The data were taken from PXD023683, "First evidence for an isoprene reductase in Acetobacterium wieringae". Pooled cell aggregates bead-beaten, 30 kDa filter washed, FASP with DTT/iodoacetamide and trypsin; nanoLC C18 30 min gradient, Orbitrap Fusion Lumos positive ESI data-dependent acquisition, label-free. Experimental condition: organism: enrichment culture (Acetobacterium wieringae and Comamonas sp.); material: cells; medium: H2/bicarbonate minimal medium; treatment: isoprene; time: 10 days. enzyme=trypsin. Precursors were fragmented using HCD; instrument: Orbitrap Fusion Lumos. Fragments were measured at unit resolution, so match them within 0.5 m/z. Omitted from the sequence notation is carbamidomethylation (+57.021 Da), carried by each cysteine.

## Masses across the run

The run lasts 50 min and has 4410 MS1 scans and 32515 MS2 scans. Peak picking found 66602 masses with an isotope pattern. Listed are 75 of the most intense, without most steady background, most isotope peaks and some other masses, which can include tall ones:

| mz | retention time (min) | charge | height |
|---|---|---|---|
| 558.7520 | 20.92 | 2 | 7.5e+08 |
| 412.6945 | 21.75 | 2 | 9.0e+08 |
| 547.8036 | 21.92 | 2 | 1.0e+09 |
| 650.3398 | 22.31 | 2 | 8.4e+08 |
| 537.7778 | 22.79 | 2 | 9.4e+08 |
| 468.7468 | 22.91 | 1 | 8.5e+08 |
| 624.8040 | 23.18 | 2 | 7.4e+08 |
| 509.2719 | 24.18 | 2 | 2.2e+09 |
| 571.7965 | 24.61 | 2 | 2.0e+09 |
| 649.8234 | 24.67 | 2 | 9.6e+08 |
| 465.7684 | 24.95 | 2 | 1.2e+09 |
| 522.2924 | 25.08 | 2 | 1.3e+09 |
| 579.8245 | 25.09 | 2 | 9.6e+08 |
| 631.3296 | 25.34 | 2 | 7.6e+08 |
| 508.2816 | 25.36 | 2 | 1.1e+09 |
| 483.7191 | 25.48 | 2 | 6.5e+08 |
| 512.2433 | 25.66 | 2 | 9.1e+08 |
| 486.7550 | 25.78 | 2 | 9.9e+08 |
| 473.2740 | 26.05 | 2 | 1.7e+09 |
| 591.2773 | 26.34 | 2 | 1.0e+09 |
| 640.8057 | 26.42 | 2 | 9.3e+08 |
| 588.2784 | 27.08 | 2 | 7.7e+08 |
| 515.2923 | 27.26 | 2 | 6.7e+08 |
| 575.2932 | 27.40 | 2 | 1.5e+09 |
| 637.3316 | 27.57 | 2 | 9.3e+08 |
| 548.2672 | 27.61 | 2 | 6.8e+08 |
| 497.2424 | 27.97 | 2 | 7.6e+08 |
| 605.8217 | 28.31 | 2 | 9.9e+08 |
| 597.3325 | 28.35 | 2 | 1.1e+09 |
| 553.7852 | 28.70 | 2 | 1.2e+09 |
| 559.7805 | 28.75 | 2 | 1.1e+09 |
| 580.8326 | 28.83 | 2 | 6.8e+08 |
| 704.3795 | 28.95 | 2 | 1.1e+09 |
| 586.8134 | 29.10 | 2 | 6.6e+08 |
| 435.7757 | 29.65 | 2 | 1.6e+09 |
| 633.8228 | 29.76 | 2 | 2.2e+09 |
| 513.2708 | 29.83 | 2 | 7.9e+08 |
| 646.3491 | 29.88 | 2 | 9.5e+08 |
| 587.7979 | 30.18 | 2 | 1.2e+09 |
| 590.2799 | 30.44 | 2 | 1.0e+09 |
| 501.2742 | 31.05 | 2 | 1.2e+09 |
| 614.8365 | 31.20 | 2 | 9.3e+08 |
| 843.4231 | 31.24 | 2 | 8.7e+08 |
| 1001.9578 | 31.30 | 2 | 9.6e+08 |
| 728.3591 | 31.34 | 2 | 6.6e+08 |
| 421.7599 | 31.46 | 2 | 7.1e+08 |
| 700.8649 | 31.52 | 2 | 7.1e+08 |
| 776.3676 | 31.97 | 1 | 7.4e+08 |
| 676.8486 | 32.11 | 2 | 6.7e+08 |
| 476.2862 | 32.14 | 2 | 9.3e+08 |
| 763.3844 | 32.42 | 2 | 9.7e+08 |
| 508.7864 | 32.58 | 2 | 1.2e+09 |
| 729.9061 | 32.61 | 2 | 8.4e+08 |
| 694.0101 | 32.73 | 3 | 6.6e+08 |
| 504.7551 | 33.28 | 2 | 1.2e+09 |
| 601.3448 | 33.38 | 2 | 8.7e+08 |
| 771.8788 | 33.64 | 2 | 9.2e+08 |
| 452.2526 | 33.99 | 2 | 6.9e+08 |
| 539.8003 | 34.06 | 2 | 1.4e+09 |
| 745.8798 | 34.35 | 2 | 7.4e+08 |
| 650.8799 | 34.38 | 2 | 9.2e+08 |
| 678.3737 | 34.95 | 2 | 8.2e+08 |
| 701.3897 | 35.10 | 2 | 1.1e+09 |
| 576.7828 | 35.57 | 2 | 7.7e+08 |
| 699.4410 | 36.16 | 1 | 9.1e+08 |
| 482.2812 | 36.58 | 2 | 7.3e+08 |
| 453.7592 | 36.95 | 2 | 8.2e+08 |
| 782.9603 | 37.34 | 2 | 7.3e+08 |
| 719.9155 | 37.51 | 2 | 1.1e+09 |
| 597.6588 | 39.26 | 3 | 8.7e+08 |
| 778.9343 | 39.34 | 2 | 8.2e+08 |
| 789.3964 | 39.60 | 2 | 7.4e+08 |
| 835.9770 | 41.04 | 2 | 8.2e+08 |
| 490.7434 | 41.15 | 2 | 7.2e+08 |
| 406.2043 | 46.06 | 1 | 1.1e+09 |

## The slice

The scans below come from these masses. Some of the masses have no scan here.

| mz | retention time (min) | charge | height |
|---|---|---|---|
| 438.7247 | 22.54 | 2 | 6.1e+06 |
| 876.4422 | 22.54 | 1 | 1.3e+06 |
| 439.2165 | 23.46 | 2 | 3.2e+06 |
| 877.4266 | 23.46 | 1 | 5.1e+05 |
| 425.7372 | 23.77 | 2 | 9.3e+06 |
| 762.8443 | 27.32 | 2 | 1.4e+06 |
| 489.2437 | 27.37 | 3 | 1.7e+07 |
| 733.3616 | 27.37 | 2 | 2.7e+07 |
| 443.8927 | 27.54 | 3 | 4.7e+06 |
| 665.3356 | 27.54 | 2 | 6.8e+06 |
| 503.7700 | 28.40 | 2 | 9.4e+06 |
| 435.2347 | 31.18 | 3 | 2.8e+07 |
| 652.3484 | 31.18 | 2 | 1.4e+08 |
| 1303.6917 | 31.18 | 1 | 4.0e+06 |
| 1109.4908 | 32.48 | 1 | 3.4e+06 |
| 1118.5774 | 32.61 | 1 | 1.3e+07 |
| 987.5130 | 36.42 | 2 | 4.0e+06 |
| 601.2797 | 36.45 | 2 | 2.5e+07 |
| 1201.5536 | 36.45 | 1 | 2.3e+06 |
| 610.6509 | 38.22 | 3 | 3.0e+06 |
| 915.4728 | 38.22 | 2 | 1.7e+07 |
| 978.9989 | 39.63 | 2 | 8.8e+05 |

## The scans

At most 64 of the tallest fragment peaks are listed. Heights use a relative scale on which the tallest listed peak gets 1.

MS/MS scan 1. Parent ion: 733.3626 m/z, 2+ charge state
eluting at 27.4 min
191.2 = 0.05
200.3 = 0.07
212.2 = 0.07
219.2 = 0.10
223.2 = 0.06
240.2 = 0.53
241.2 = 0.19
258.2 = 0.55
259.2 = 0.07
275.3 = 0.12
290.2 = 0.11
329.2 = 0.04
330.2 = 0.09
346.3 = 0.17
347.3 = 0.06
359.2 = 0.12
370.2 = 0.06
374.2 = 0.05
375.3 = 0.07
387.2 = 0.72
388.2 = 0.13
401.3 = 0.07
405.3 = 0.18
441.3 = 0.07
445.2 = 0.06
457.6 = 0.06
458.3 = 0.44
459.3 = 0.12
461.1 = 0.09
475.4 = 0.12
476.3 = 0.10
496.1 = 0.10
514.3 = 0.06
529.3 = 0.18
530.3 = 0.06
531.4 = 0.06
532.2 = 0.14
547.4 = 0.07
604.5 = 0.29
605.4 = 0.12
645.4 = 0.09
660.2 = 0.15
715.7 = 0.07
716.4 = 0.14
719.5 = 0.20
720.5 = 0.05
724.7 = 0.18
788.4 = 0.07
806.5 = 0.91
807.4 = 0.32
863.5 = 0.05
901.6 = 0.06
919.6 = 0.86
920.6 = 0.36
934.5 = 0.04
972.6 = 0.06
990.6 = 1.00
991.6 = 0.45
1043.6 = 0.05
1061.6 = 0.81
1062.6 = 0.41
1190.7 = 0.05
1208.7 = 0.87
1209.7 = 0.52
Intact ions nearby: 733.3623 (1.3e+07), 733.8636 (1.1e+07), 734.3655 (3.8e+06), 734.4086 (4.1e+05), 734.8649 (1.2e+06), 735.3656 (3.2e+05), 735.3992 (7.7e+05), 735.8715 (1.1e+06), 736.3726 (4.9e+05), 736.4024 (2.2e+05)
First choice: EQFAALSDEEAKK - 99%
Fragment annotation: 240.2 -> b2-18, 258.2 -> b2, 275.3 -> y2, 329.2 -> y3-17, 346.3 -> y3, 387.2 -> b3-18, 405.3 -> b3, 458.3 -> b4-18, 475.4 -> y4, 476.3 -> b4, 496.1 -> y9^2, 529.3 -> b5-18, 531.4 -> y10^2, 547.4 -> b5, 604.5 -> y5, 605.4 -> y5 M+1, 719.5 -> y6, 720.5 -> y6 M+1, 724.7 -> prec-18^2, 788.4 -> y7-18, 806.5 -> y7, 807.4 -> y7 M+1, 901.6 -> y8-18, 919.6 -> y8, 920.6 -> y8 M+1, 972.6 -> y9-18, 990.6 -> y9, 1043.6 -> y10-18, 1061.6 -> y10, 1062.6 -> y10 M+1, 1190.7 -> y11-18, 1208.7 -> y11, 1209.7 -> y11 M+1

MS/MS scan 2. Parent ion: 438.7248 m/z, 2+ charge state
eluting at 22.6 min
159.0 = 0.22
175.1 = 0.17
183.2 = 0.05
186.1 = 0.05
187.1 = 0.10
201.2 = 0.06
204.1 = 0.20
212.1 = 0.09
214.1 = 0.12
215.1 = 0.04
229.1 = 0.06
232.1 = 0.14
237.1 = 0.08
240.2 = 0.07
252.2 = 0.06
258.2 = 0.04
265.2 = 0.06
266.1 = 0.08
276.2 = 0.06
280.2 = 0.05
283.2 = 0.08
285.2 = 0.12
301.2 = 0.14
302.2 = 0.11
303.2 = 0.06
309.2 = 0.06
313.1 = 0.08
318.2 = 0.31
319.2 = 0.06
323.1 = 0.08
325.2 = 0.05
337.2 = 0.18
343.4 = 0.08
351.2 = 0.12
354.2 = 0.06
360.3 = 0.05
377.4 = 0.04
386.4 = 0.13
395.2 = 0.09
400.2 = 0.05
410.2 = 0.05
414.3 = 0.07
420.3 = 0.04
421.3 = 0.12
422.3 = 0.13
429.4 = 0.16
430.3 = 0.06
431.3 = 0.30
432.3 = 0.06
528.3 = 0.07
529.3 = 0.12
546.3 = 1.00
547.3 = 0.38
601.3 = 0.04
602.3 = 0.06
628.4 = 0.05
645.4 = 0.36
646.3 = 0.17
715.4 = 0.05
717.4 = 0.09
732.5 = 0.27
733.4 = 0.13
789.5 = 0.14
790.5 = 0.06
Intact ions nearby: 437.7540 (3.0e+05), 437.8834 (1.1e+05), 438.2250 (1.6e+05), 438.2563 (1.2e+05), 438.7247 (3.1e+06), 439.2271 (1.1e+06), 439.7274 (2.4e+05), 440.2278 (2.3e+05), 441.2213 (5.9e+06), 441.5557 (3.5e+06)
First choice: SGSVDINGK - 99%
Fragment annotation: 186.1 -> y2-18, 187.1 -> y2-17, 204.1 -> y2 or a3, 214.1 -> b3-18, 232.1 -> b3, 301.2 -> y3-17, 313.1 -> b4-18, 318.2 -> y3, 323.1 -> y6^2, 395.2 -> y8^2, 414.3 -> y4-17, 431.3 -> y4, 432.3 -> y4 M+1, 528.3 -> y5-18, 529.3 -> y5-17, 546.3 -> y5, 547.3 -> y5 M+1, 628.4 -> y6-17, 645.4 -> y6, 646.3 -> y6 M+1, 715.4 -> y7-17, 732.5 -> y7, 733.4 -> y7 M+1, 789.5 -> y8, 790.5 -> y8 M+1

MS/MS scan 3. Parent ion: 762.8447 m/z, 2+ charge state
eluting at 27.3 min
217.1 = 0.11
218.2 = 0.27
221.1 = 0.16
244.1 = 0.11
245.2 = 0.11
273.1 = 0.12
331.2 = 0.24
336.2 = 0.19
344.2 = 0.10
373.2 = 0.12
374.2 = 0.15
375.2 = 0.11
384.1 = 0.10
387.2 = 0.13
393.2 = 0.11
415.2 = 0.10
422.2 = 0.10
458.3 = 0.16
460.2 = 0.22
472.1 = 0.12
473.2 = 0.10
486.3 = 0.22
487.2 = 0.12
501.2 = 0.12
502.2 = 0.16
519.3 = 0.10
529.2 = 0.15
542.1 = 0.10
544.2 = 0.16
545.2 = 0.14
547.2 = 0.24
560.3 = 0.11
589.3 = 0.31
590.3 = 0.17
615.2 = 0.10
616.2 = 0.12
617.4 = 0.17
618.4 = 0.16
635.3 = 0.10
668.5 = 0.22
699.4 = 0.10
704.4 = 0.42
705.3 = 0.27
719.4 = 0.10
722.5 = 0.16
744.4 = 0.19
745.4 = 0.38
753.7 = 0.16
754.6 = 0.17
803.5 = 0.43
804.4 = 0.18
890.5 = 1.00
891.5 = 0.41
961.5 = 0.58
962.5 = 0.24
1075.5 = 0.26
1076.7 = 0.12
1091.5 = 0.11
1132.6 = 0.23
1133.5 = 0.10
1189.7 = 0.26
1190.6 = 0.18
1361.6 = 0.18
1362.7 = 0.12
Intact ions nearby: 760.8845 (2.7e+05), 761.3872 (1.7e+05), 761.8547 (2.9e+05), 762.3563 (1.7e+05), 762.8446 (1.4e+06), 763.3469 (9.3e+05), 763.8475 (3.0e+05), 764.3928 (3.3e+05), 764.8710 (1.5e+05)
First choice: YGN[+0.9840]GGNASVDEELAK - 95%
Fragment annotation: 218.2 -> y2, 221.1 -> b2, 331.2 -> y3, 336.2 -> b3, 393.2 -> b4, 422.2 -> a5, 460.2 -> y4, 547.2 -> b6-17, 589.3 -> y5, 635.3 -> b7, 704.4 -> y6, 803.5 -> y7, 804.4 -> y7 M+1, 890.5 -> y8, 891.5 -> y8 M+1, 961.5 -> y9, 962.5 -> y9 M+1, 1075.5 -> y10, 1076.7 -> y10 M+1, 1132.6 -> y11, 1133.5 -> y11 M+1, 1189.7 -> y12, 1190.6 -> y12 M+1, 1361.6 -> y14, 1362.7 -> y14 M+1

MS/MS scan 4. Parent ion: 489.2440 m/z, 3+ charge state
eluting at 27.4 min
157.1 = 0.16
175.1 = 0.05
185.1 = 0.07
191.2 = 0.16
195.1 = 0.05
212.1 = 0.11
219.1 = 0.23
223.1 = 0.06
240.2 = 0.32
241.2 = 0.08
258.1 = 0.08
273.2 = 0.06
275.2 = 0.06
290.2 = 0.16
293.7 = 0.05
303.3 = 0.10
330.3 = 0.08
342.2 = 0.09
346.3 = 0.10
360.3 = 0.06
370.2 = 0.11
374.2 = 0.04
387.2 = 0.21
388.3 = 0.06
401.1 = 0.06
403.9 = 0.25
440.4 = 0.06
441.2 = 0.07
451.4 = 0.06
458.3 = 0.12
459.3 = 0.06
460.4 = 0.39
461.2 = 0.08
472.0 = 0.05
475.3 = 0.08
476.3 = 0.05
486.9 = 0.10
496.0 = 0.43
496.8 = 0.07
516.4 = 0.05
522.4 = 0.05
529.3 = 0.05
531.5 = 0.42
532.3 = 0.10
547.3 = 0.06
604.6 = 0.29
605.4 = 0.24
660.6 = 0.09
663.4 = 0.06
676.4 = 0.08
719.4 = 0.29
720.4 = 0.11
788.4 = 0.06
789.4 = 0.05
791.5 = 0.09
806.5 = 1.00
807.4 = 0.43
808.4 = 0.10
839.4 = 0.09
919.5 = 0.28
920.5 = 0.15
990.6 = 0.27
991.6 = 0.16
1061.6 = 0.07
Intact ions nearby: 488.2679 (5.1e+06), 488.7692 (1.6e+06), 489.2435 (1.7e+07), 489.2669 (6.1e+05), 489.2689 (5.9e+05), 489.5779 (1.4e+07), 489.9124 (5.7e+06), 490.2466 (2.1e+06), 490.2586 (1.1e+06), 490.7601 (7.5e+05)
The same neutral mass as scan 1, in a different charge state and at about the same time. Shared peaks include scan 1's y4, y6, y7, y8, y9, y9^2, y10 and y10^2.
First choice: EQFAALSDEEAKK - 99%
Fragment annotation: 240.2 -> b2-18, 258.1 -> b2, 275.2 -> y2, 346.3 -> y3, 360.3 -> y6^2, 374.2 -> b7^2, 387.2 -> b3-18, 403.9 -> y7^2 or y11^3, 451.4 -> y8-18^2, 458.3 -> b4-18, 460.4 -> y8^2, 475.3 -> y4, 476.3 -> b4, 486.9 -> y9-18^2, 496.0 -> y9^2, 522.4 -> y10-18^2, 529.3 -> b5-18, 531.5 -> y10^2, 547.3 -> b5, 660.6 -> b12^2 or y12-17^2, 719.4 -> y6, 720.4 -> y6 M+1, 788.4 -> y7-18, 806.5 -> y7, 807.4 -> y7 M+1, 919.5 -> y8, 920.5 -> y8 M+1, 990.6 -> y9, 1061.6 -> y10

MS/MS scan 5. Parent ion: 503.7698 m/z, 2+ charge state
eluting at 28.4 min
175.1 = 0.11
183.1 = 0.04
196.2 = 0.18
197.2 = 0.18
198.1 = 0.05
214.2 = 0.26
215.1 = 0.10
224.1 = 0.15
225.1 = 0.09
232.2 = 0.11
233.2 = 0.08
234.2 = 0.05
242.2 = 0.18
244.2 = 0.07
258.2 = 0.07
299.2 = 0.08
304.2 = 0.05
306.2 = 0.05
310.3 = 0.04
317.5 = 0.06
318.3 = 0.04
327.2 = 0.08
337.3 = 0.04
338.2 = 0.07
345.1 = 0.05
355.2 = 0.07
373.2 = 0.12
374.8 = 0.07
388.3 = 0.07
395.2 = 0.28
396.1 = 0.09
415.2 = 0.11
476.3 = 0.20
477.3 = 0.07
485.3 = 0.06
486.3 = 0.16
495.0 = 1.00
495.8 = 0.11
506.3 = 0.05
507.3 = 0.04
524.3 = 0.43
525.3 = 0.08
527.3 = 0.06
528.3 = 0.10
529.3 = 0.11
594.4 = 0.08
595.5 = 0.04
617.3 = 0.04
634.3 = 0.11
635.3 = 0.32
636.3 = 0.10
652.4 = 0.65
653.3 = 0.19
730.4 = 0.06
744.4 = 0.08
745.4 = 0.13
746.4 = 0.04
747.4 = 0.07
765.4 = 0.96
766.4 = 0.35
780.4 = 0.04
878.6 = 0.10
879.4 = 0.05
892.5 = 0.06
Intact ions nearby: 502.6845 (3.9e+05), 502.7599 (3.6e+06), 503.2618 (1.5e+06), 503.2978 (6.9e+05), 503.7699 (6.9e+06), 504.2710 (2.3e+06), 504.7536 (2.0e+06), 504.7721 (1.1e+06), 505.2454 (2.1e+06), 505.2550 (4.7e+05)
First choice: QLLQEYGR - 99%
Fragment annotation: 175.1 -> y1, 214.2 -> a2 or y2-18, 224.1 -> b2-18, 232.2 -> y2, 242.2 -> b2, 327.2 -> a3, 337.3 -> b3-18, 338.2 -> b3-17, 355.2 -> b3, 395.2 -> y3, 396.1 -> y3 M+1, 495.0 -> prec-18^2, 506.3 -> y4-18, 524.3 -> y4, 525.3 -> y4 M+1, 594.4 -> b5-18, 634.3 -> y5-18, 635.3 -> y5-17, 636.3 -> y5-17 M+1, 652.4 -> y5, 653.3 -> y5 M+1, 765.4 -> y6, 766.4 -> y6 M+1, 878.6 -> y7, 879.4 -> y7 M+1

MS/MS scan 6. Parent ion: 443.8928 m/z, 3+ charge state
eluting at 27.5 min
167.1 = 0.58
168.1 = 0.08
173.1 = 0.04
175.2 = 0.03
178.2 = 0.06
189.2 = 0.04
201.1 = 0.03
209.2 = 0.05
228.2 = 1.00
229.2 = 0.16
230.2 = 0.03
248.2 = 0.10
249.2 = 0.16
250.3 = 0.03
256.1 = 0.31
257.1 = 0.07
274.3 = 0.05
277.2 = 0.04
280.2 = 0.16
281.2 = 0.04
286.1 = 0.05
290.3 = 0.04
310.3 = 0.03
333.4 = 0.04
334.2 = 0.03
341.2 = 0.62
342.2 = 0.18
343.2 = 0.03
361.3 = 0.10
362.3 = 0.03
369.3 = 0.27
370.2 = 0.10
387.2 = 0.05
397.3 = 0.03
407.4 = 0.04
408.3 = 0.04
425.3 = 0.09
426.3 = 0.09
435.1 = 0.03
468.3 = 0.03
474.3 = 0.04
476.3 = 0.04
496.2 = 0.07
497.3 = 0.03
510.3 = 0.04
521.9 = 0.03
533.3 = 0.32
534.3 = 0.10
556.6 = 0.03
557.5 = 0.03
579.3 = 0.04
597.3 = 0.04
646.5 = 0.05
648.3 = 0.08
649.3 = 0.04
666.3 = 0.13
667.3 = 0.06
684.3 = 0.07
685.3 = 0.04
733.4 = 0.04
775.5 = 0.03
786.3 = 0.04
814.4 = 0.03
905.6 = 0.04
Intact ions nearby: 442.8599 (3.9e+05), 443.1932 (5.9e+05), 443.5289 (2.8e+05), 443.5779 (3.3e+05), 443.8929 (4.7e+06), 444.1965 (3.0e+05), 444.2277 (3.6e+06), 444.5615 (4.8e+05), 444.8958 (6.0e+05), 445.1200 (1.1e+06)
First choice: DTAHATSIGDLTK - 99%
Fragment annotation: 189.2 -> a2, 248.2 -> y2, 361.3 -> y3, 362.3 -> y3 M+1, 425.3 -> b4, 476.3 -> y4, 496.2 -> b5, 497.3 -> b5 M+1, 521.9 -> y10^2, 533.3 -> y5, 534.3 -> y5 M+1, 557.5 -> y11^2, 579.3 -> b6-18, 597.3 -> b6, 646.5 -> y6, 666.3 -> b7-18, 667.3 -> b7-18 M+1, 684.3 -> b7, 685.3 -> b7 M+1, 733.4 -> y7, 905.6 -> y9

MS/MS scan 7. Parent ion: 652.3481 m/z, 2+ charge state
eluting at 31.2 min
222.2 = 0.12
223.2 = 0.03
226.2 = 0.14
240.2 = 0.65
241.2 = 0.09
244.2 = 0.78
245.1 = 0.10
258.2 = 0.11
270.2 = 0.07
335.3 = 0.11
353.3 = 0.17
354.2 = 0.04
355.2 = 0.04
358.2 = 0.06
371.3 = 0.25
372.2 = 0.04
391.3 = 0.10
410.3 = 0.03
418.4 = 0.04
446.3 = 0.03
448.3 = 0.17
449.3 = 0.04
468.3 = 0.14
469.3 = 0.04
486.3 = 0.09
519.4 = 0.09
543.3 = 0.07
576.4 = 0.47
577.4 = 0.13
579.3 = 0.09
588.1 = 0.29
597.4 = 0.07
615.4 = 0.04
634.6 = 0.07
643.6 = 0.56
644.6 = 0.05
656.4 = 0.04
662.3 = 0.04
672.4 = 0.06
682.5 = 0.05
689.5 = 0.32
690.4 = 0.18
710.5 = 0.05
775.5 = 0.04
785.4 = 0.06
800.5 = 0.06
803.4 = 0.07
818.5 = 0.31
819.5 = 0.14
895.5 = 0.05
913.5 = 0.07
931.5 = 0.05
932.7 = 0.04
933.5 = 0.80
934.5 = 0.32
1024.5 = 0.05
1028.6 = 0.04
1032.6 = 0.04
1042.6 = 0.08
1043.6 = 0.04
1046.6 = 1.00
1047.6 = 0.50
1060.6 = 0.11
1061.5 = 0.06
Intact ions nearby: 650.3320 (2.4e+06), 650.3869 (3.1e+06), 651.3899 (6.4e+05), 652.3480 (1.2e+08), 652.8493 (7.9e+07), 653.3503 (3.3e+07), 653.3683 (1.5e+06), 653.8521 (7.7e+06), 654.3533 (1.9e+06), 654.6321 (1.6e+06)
First choice: EKLDELGAGFPK - 99%
Fragment annotation: 226.2 -> y2-18, 240.2 -> b2-18, 244.2 -> y2, 258.2 -> b2, 353.3 -> b3-18, 371.3 -> b3, 372.2 -> b3 M+1, 391.3 -> y3, 448.3 -> y4, 449.3 -> y4 M+1, 468.3 -> b4-18, 486.3 -> b4, 519.4 -> y5, 576.4 -> y6, 577.4 -> y6 M+1, 588.1 -> y11^2, 597.4 -> b5-18, 615.4 -> b5, 643.6 -> prec-18^2, 672.4 -> y7-17, 689.5 -> y7, 690.4 -> y7 M+1, 710.5 -> b6-18, 785.4 -> b7, 800.5 -> y8-18, 818.5 -> y8, 819.5 -> y8 M+1, 895.5 -> b9-18, 913.5 -> b9, 933.5 -> y9, 934.5 -> y9 M+1, 1028.6 -> y10-18, 1042.6 -> b10-18, 1046.6 -> y10, 1047.6 -> y10 M+1, 1060.6 -> b10, 1061.5 -> b10 M+1

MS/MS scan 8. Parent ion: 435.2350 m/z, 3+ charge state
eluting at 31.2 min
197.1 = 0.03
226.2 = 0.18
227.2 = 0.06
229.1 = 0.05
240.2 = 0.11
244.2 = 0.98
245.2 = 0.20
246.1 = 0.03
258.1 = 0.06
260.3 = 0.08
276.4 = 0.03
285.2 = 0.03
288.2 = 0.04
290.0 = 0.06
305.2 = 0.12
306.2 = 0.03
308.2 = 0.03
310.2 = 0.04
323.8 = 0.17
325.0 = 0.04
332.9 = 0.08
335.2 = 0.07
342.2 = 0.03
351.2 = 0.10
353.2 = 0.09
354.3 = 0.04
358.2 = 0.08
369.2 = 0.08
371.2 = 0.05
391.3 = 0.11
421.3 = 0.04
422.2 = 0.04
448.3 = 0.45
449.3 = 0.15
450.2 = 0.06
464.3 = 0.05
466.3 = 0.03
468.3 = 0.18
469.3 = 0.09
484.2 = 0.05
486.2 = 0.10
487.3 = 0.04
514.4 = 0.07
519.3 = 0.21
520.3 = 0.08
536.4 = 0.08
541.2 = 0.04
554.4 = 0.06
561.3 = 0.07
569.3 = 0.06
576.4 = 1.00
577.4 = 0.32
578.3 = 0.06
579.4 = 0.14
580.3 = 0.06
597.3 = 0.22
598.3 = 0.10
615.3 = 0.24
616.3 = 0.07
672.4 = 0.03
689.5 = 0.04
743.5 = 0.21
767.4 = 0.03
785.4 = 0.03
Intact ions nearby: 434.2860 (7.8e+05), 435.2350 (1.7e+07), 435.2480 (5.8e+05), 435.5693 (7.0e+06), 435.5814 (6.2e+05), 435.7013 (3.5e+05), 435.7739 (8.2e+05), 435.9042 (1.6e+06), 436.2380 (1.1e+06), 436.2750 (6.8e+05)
The same neutral mass as scan 7, in a different charge state and at about the same time. Shared peaks include scan 7's b5, b7, y2, y3, y4, y5, y6 and y7.
First choice: EKLDELGAGFPK - 99%
Fragment annotation: 226.2 -> y2-18, 240.2 -> b2-18, 244.2 -> y2, 258.1 -> b2, 260.3 -> y5^2, 353.2 -> b3-18, 371.2 -> b3, 391.3 -> y3, 448.3 -> y4, 449.3 -> y4 M+1, 468.3 -> b4-18, 486.2 -> b4, 487.3 -> b4 M+1, 519.3 -> y5, 520.3 -> y5 M+1, 576.4 -> y6, 577.4 -> y6 M+1, 597.3 -> b5-18, 615.3 -> b5, 616.3 -> b5 M+1, 689.5 -> y7, 785.4 -> b7

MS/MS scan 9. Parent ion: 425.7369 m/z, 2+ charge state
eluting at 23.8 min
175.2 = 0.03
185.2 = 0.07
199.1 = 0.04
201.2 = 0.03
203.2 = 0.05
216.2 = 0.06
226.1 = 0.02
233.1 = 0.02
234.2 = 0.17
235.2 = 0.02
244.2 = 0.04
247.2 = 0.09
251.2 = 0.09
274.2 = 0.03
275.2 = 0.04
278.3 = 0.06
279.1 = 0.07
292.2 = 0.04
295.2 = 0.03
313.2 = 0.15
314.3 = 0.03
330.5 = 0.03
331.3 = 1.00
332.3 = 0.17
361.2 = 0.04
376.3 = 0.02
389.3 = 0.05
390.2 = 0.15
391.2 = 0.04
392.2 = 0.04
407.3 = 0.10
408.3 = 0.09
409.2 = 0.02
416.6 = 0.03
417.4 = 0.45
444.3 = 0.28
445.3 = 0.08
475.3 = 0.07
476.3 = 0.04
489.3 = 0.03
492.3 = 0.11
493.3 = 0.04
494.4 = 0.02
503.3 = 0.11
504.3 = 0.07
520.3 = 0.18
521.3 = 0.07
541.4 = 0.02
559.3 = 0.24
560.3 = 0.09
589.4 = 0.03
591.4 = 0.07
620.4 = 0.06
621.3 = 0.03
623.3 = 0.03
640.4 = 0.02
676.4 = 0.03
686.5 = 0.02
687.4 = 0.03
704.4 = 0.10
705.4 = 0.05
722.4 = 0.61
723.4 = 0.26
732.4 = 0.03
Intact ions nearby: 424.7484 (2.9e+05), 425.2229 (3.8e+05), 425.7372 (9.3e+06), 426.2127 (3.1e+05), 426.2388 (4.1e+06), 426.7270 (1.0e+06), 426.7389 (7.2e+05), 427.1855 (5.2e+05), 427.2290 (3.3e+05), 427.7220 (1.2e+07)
First choice: KYDIPSK - 99%
Fragment annotation: 216.2 -> y2-18, 234.2 -> y2, 274.2 -> b2-18, 275.2 -> b2-17, 292.2 -> b2, 313.2 -> y3-18, 331.3 -> y3, 389.3 -> b3-18, 390.2 -> b3-17, 391.2 -> b3-17 M+1, 407.3 -> b3, 444.3 -> y4, 445.3 -> y4 M+1, 492.3 -> a4, 503.3 -> b4-17, 520.3 -> b4, 521.3 -> b4 M+1, 541.4 -> y5-18, 559.3 -> y5, 560.3 -> y5 M+1, 686.5 -> b6-18, 687.4 -> b6-17, 704.4 -> b6, 722.4 -> y6, 723.4 -> y6 M+1

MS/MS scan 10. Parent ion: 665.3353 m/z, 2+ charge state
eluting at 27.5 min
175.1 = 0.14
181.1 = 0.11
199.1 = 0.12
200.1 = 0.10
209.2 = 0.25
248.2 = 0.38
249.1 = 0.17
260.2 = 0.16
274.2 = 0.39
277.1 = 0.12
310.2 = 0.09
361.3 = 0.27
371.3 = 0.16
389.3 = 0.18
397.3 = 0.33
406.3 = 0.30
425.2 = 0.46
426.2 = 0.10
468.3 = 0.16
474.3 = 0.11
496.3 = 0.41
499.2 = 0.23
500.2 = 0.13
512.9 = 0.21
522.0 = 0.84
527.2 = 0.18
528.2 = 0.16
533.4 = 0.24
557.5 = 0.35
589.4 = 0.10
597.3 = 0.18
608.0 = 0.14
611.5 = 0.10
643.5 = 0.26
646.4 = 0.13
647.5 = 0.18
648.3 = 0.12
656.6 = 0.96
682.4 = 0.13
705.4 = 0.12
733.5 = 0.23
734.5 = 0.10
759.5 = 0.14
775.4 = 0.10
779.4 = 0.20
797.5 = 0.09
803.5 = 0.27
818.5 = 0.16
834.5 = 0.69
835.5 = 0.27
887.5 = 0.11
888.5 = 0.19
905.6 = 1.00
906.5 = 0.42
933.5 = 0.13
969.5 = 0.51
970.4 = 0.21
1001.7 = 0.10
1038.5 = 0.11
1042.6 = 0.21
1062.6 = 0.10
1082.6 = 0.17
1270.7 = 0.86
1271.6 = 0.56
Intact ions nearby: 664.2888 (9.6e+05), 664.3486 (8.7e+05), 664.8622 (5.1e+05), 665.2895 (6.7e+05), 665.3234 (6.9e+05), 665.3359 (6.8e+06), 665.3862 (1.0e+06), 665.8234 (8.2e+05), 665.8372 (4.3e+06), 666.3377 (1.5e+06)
The same neutral mass as scan 6, at another charge and at about the same time. Shared peaks include that scan's y2, y3, y5, y6, y7, y9, y10^2 and y11^2.
First choice: DTAHATSIGDLTK - 99%
Fragment annotation: 199.1 -> b2-18, 248.2 -> y2, 260.2 -> a3, 361.3 -> y3, 397.3 -> a4, 425.2 -> b4, 426.2 -> b4 M+1, 468.3 -> a5, 496.3 -> b5, 522.0 -> y10^2, 533.4 -> y5, 557.5 -> y11^2, 597.3 -> b6, 608.0 -> y12^2, 646.4 -> y6, 656.6 -> prec-18^2, 733.5 -> y7, 734.5 -> y7 M+1, 779.4 -> b8-18, 797.5 -> b8, 834.5 -> y8, 835.5 -> y8 M+1, 887.5 -> y9-18, 888.5 -> y9-17, 905.6 -> y9, 906.5 -> y9 M+1, 969.5 -> b10, 970.4 -> b10 M+1, 1042.6 -> y10, 1082.6 -> b11

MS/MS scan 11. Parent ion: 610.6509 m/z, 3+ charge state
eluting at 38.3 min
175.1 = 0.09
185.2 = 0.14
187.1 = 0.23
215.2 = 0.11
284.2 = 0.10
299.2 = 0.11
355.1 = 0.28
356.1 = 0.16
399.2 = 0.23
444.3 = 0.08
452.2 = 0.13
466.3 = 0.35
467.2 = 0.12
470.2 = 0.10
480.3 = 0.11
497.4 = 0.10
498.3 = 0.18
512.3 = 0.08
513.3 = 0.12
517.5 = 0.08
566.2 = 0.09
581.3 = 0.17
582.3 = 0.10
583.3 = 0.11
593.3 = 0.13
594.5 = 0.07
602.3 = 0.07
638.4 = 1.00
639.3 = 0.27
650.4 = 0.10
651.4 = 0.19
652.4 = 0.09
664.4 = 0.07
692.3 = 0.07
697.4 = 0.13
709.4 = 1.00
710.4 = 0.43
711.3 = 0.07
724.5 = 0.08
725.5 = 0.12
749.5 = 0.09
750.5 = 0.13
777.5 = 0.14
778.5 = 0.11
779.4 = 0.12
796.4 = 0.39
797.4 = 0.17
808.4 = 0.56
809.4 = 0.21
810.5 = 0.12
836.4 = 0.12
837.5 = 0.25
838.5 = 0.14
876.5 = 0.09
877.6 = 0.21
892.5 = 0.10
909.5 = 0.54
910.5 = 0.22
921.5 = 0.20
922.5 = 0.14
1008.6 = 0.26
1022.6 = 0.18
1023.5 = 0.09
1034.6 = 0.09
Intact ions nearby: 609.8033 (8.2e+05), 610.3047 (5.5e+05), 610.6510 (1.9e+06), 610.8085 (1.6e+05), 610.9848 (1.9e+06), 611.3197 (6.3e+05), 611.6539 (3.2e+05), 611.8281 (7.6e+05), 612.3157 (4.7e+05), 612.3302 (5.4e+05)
First choice: LANPDADVLLVAGDGSFR - 99%
Fragment annotation: 175.1 -> y1, 185.2 -> b2, 299.2 -> b3, 466.3 -> y4, 467.2 -> y4 M+1, 581.3 -> y5, 638.4 -> y6, 639.3 -> y6 M+1, 692.3 -> y7-17, 697.4 -> b7, 709.4 -> y7, 710.4 -> y7 M+1, 779.4 -> b8-17, 796.4 -> b8, 797.4 -> b8 M+1, 808.4 -> y8, 809.4 -> y8 M+1, 909.5 -> b9, 910.5 -> b9 M+1, 921.5 -> y9, 922.5 -> y9 M+1, 1022.6 -> b10, 1023.5 -> b10 M+1, 1034.6 -> y10

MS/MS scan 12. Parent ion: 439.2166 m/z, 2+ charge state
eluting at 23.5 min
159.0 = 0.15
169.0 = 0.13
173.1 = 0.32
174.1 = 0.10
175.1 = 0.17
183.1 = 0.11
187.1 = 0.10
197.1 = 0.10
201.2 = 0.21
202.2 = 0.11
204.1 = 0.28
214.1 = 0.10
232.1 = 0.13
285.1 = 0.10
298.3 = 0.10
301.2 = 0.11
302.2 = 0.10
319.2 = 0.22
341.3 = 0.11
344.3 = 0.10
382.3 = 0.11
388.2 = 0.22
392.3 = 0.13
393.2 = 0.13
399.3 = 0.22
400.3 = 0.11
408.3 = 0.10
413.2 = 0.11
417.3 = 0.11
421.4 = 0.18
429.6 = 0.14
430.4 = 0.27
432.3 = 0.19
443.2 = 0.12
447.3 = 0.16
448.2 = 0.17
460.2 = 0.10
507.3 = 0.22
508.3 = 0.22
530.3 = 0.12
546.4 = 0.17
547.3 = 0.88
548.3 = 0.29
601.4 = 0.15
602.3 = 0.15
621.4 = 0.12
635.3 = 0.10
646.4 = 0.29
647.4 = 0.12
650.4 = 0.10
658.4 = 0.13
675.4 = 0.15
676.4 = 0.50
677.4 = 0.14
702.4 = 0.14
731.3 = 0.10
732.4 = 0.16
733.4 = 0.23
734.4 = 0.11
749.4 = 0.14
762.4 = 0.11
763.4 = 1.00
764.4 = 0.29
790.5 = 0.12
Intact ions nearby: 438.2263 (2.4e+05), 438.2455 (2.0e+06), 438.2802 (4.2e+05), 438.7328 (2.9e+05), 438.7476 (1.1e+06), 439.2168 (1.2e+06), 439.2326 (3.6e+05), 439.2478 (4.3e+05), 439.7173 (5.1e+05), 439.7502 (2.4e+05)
First choice: SGSVDIN[+0.9840]GK - 98%
Fragment annotation: 204.1 -> y2 or a3, 214.1 -> b3-18, 232.1 -> b3, 301.2 -> y3-18, 319.2 -> y3, 430.4 -> prec-18^2, 432.3 -> y4, 530.3 -> y5-17, 547.3 -> y5, 548.3 -> y5 M+1, 646.4 -> y6, 647.4 -> y6 M+1, 731.3 -> b8, 733.4 -> y7, 734.4 -> y7 M+1, 790.5 -> y8

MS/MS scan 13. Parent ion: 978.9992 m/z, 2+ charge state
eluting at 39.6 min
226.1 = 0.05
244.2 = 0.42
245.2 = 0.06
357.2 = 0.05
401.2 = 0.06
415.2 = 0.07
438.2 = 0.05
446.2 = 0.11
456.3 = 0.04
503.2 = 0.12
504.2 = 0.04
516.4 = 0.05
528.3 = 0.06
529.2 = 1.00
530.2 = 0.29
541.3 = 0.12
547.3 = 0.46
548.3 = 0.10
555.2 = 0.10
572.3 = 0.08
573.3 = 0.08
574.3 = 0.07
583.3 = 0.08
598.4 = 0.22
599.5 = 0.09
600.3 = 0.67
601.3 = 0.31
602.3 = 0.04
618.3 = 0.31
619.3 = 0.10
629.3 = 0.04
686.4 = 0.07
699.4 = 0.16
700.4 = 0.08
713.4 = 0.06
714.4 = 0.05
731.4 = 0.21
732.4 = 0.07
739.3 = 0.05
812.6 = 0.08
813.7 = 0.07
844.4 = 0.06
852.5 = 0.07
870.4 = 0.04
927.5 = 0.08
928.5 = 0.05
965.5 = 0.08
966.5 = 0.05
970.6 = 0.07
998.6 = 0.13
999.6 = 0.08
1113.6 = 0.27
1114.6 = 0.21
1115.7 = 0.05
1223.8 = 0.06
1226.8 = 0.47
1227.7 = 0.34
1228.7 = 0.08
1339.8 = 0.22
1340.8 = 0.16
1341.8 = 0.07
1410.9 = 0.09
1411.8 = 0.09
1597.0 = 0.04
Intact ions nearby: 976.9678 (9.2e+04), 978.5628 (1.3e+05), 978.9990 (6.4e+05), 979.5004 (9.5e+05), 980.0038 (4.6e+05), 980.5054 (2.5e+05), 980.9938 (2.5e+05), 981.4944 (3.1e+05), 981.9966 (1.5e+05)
First choice: [-17.0265]-QGYNTAILDADITGPSIPK - 99%
Fragment annotation: 226.1 -> y2-18, 244.2 -> y2, 357.2 -> y3, 446.2 -> b4, 529.2 -> b5-18, 541.3 -> y5, 547.3 -> b5, 548.3 -> b5 M+1, 598.4 -> y6, 599.5 -> y6 M+1, 600.3 -> b6-18, 601.3 -> b6-18 M+1, 618.3 -> b6, 619.3 -> b6 M+1, 699.4 -> y7, 700.4 -> y7 M+1, 713.4 -> b7-18, 731.4 -> b7, 732.4 -> b7 M+1, 812.6 -> y8, 844.4 -> b8, 927.5 -> y9, 928.5 -> y9 M+1, 998.6 -> y10, 999.6 -> y10 M+1, 1113.6 -> y11, 1114.6 -> y11 M+1, 1226.8 -> y12, 1227.7 -> y12 M+1, 1339.8 -> y13, 1340.8 -> y13 M+1, 1410.9 -> y14, 1411.8 -> y14 M+1

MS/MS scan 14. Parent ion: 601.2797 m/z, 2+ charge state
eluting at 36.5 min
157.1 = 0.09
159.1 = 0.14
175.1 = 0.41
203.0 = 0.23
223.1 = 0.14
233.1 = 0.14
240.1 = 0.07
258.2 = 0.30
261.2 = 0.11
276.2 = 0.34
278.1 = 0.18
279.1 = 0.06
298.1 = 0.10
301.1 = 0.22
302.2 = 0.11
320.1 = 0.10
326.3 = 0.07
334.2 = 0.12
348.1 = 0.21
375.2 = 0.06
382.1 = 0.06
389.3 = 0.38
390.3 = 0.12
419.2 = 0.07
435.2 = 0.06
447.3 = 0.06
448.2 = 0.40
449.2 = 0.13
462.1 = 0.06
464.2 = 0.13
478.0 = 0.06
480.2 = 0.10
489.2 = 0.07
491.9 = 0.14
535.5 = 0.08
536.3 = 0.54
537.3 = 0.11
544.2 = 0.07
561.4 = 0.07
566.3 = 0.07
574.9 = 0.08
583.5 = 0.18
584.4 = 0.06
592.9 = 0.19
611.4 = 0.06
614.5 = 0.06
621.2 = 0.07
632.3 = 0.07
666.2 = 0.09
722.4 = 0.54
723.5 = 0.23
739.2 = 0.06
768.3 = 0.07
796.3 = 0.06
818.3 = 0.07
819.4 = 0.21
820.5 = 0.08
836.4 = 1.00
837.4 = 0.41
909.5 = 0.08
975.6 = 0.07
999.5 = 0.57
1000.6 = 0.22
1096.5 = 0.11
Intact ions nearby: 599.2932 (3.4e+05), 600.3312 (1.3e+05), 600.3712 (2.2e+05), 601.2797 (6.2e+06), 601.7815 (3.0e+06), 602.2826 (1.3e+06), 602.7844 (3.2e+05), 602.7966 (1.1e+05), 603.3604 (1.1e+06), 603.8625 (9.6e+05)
First choice: DSYNWFIEK - 98%
Fragment annotation: 159.1 -> imm(W), 175.1 -> a2, 203.0 -> b2, 258.2 -> y2-18, 276.2 -> y2, 348.1 -> b3-18, 389.3 -> y3, 390.3 -> y3 M+1, 462.1 -> b4-18, 480.2 -> b4, 536.3 -> y4, 537.3 -> y4 M+1, 666.2 -> b5, 722.4 -> y5, 723.5 -> y5 M+1, 796.3 -> b6-17, 819.4 -> y6-17, 820.5 -> y6-17 M+1, 836.4 -> y6, 837.4 -> y6 M+1, 909.5 -> b7-17, 999.5 -> y7, 1000.6 -> y7 M+1

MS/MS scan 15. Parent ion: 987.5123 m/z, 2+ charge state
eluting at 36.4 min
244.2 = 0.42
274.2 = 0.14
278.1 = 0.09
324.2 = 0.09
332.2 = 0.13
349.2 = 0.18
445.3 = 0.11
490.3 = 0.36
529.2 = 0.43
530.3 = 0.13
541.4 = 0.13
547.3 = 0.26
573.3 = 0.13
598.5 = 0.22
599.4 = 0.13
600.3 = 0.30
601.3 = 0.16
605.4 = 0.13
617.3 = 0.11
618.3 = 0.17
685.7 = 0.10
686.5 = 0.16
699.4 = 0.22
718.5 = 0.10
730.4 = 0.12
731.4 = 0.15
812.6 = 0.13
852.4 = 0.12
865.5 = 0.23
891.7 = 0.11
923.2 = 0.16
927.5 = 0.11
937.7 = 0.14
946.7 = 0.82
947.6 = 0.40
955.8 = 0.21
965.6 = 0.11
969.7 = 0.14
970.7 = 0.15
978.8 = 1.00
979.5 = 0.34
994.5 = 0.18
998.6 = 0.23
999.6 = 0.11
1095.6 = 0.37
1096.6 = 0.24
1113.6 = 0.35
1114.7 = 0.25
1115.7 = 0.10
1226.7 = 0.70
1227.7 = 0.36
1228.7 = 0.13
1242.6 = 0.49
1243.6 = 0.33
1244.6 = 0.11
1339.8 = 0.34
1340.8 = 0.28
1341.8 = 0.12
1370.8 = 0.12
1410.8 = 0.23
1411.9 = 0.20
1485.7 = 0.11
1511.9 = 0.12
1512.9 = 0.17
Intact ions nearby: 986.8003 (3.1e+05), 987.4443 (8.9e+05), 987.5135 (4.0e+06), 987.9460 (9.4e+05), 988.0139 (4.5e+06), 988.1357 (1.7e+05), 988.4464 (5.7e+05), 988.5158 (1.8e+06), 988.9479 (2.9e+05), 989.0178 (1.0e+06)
Compared with scan 13, the neutral mass is about 17.03 Da heavier. The peaks in common include scan 13's y7, y8, y9, y10, y11, y12, y13 and y14.
First choice: QGYNTAILDADITGPSIPK - 99%
Fragment annotation: 244.2 -> y2, 332.2 -> b3-17, 349.2 -> b3, 445.3 -> b4-18, 541.4 -> y5, 547.3 -> b5-17, 598.5 -> y6, 617.3 -> b6-18, 618.3 -> b6-17, 699.4 -> y7, 730.4 -> b7-18, 731.4 -> b7-17, 812.6 -> y8, 927.5 -> y9, 978.8 -> prec-18^2, 998.6 -> y10, 999.6 -> y10 M+1, 1113.6 -> y11, 1114.7 -> y11 M+1, 1226.7 -> y12, 1227.7 -> y12 M+1, 1339.8 -> y13, 1340.8 -> y13 M+1, 1410.8 -> y14, 1411.9 -> y14 M+1, 1511.9 -> y15

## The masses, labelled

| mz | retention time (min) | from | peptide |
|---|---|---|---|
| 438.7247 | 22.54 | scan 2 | SGSVDINGK |
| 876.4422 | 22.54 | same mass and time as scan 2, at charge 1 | SGSVDINGK |
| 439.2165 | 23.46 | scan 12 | SGSVDIN[+0.9840]GK |
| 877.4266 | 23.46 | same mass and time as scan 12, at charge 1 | SGSVDIN[+0.9840]GK |
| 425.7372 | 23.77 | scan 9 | KYDIPSK |
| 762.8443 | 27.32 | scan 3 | YGN[+0.9840]GGNASVDEELAK |
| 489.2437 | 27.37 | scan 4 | EQFAALSDEEAKK |
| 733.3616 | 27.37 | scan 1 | EQFAALSDEEAKK |
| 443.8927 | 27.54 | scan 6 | DTAHATSIGDLTK |
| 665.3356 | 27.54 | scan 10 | DTAHATSIGDLTK |
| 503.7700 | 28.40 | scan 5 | QLLQEYGR |
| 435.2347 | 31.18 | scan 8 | EKLDELGAGFPK |
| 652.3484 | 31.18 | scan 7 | EKLDELGAGFPK |
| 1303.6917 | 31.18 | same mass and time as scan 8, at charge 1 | EKLDELGAGFPK |
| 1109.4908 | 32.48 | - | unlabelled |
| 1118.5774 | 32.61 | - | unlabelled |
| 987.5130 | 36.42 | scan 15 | QGYNTAILDADITGPSIPK |
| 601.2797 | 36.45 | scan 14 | DSYNWFIEK |
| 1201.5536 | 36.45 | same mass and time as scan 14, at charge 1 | DSYNWFIEK |
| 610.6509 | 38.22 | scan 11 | LANPDADVLLVAGDGSFR |
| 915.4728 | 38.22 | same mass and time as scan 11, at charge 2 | LANPDADVLLVAGDGSFR |
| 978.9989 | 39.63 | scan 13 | [-17.0265]-QGYNTAILDADITGPSIPK |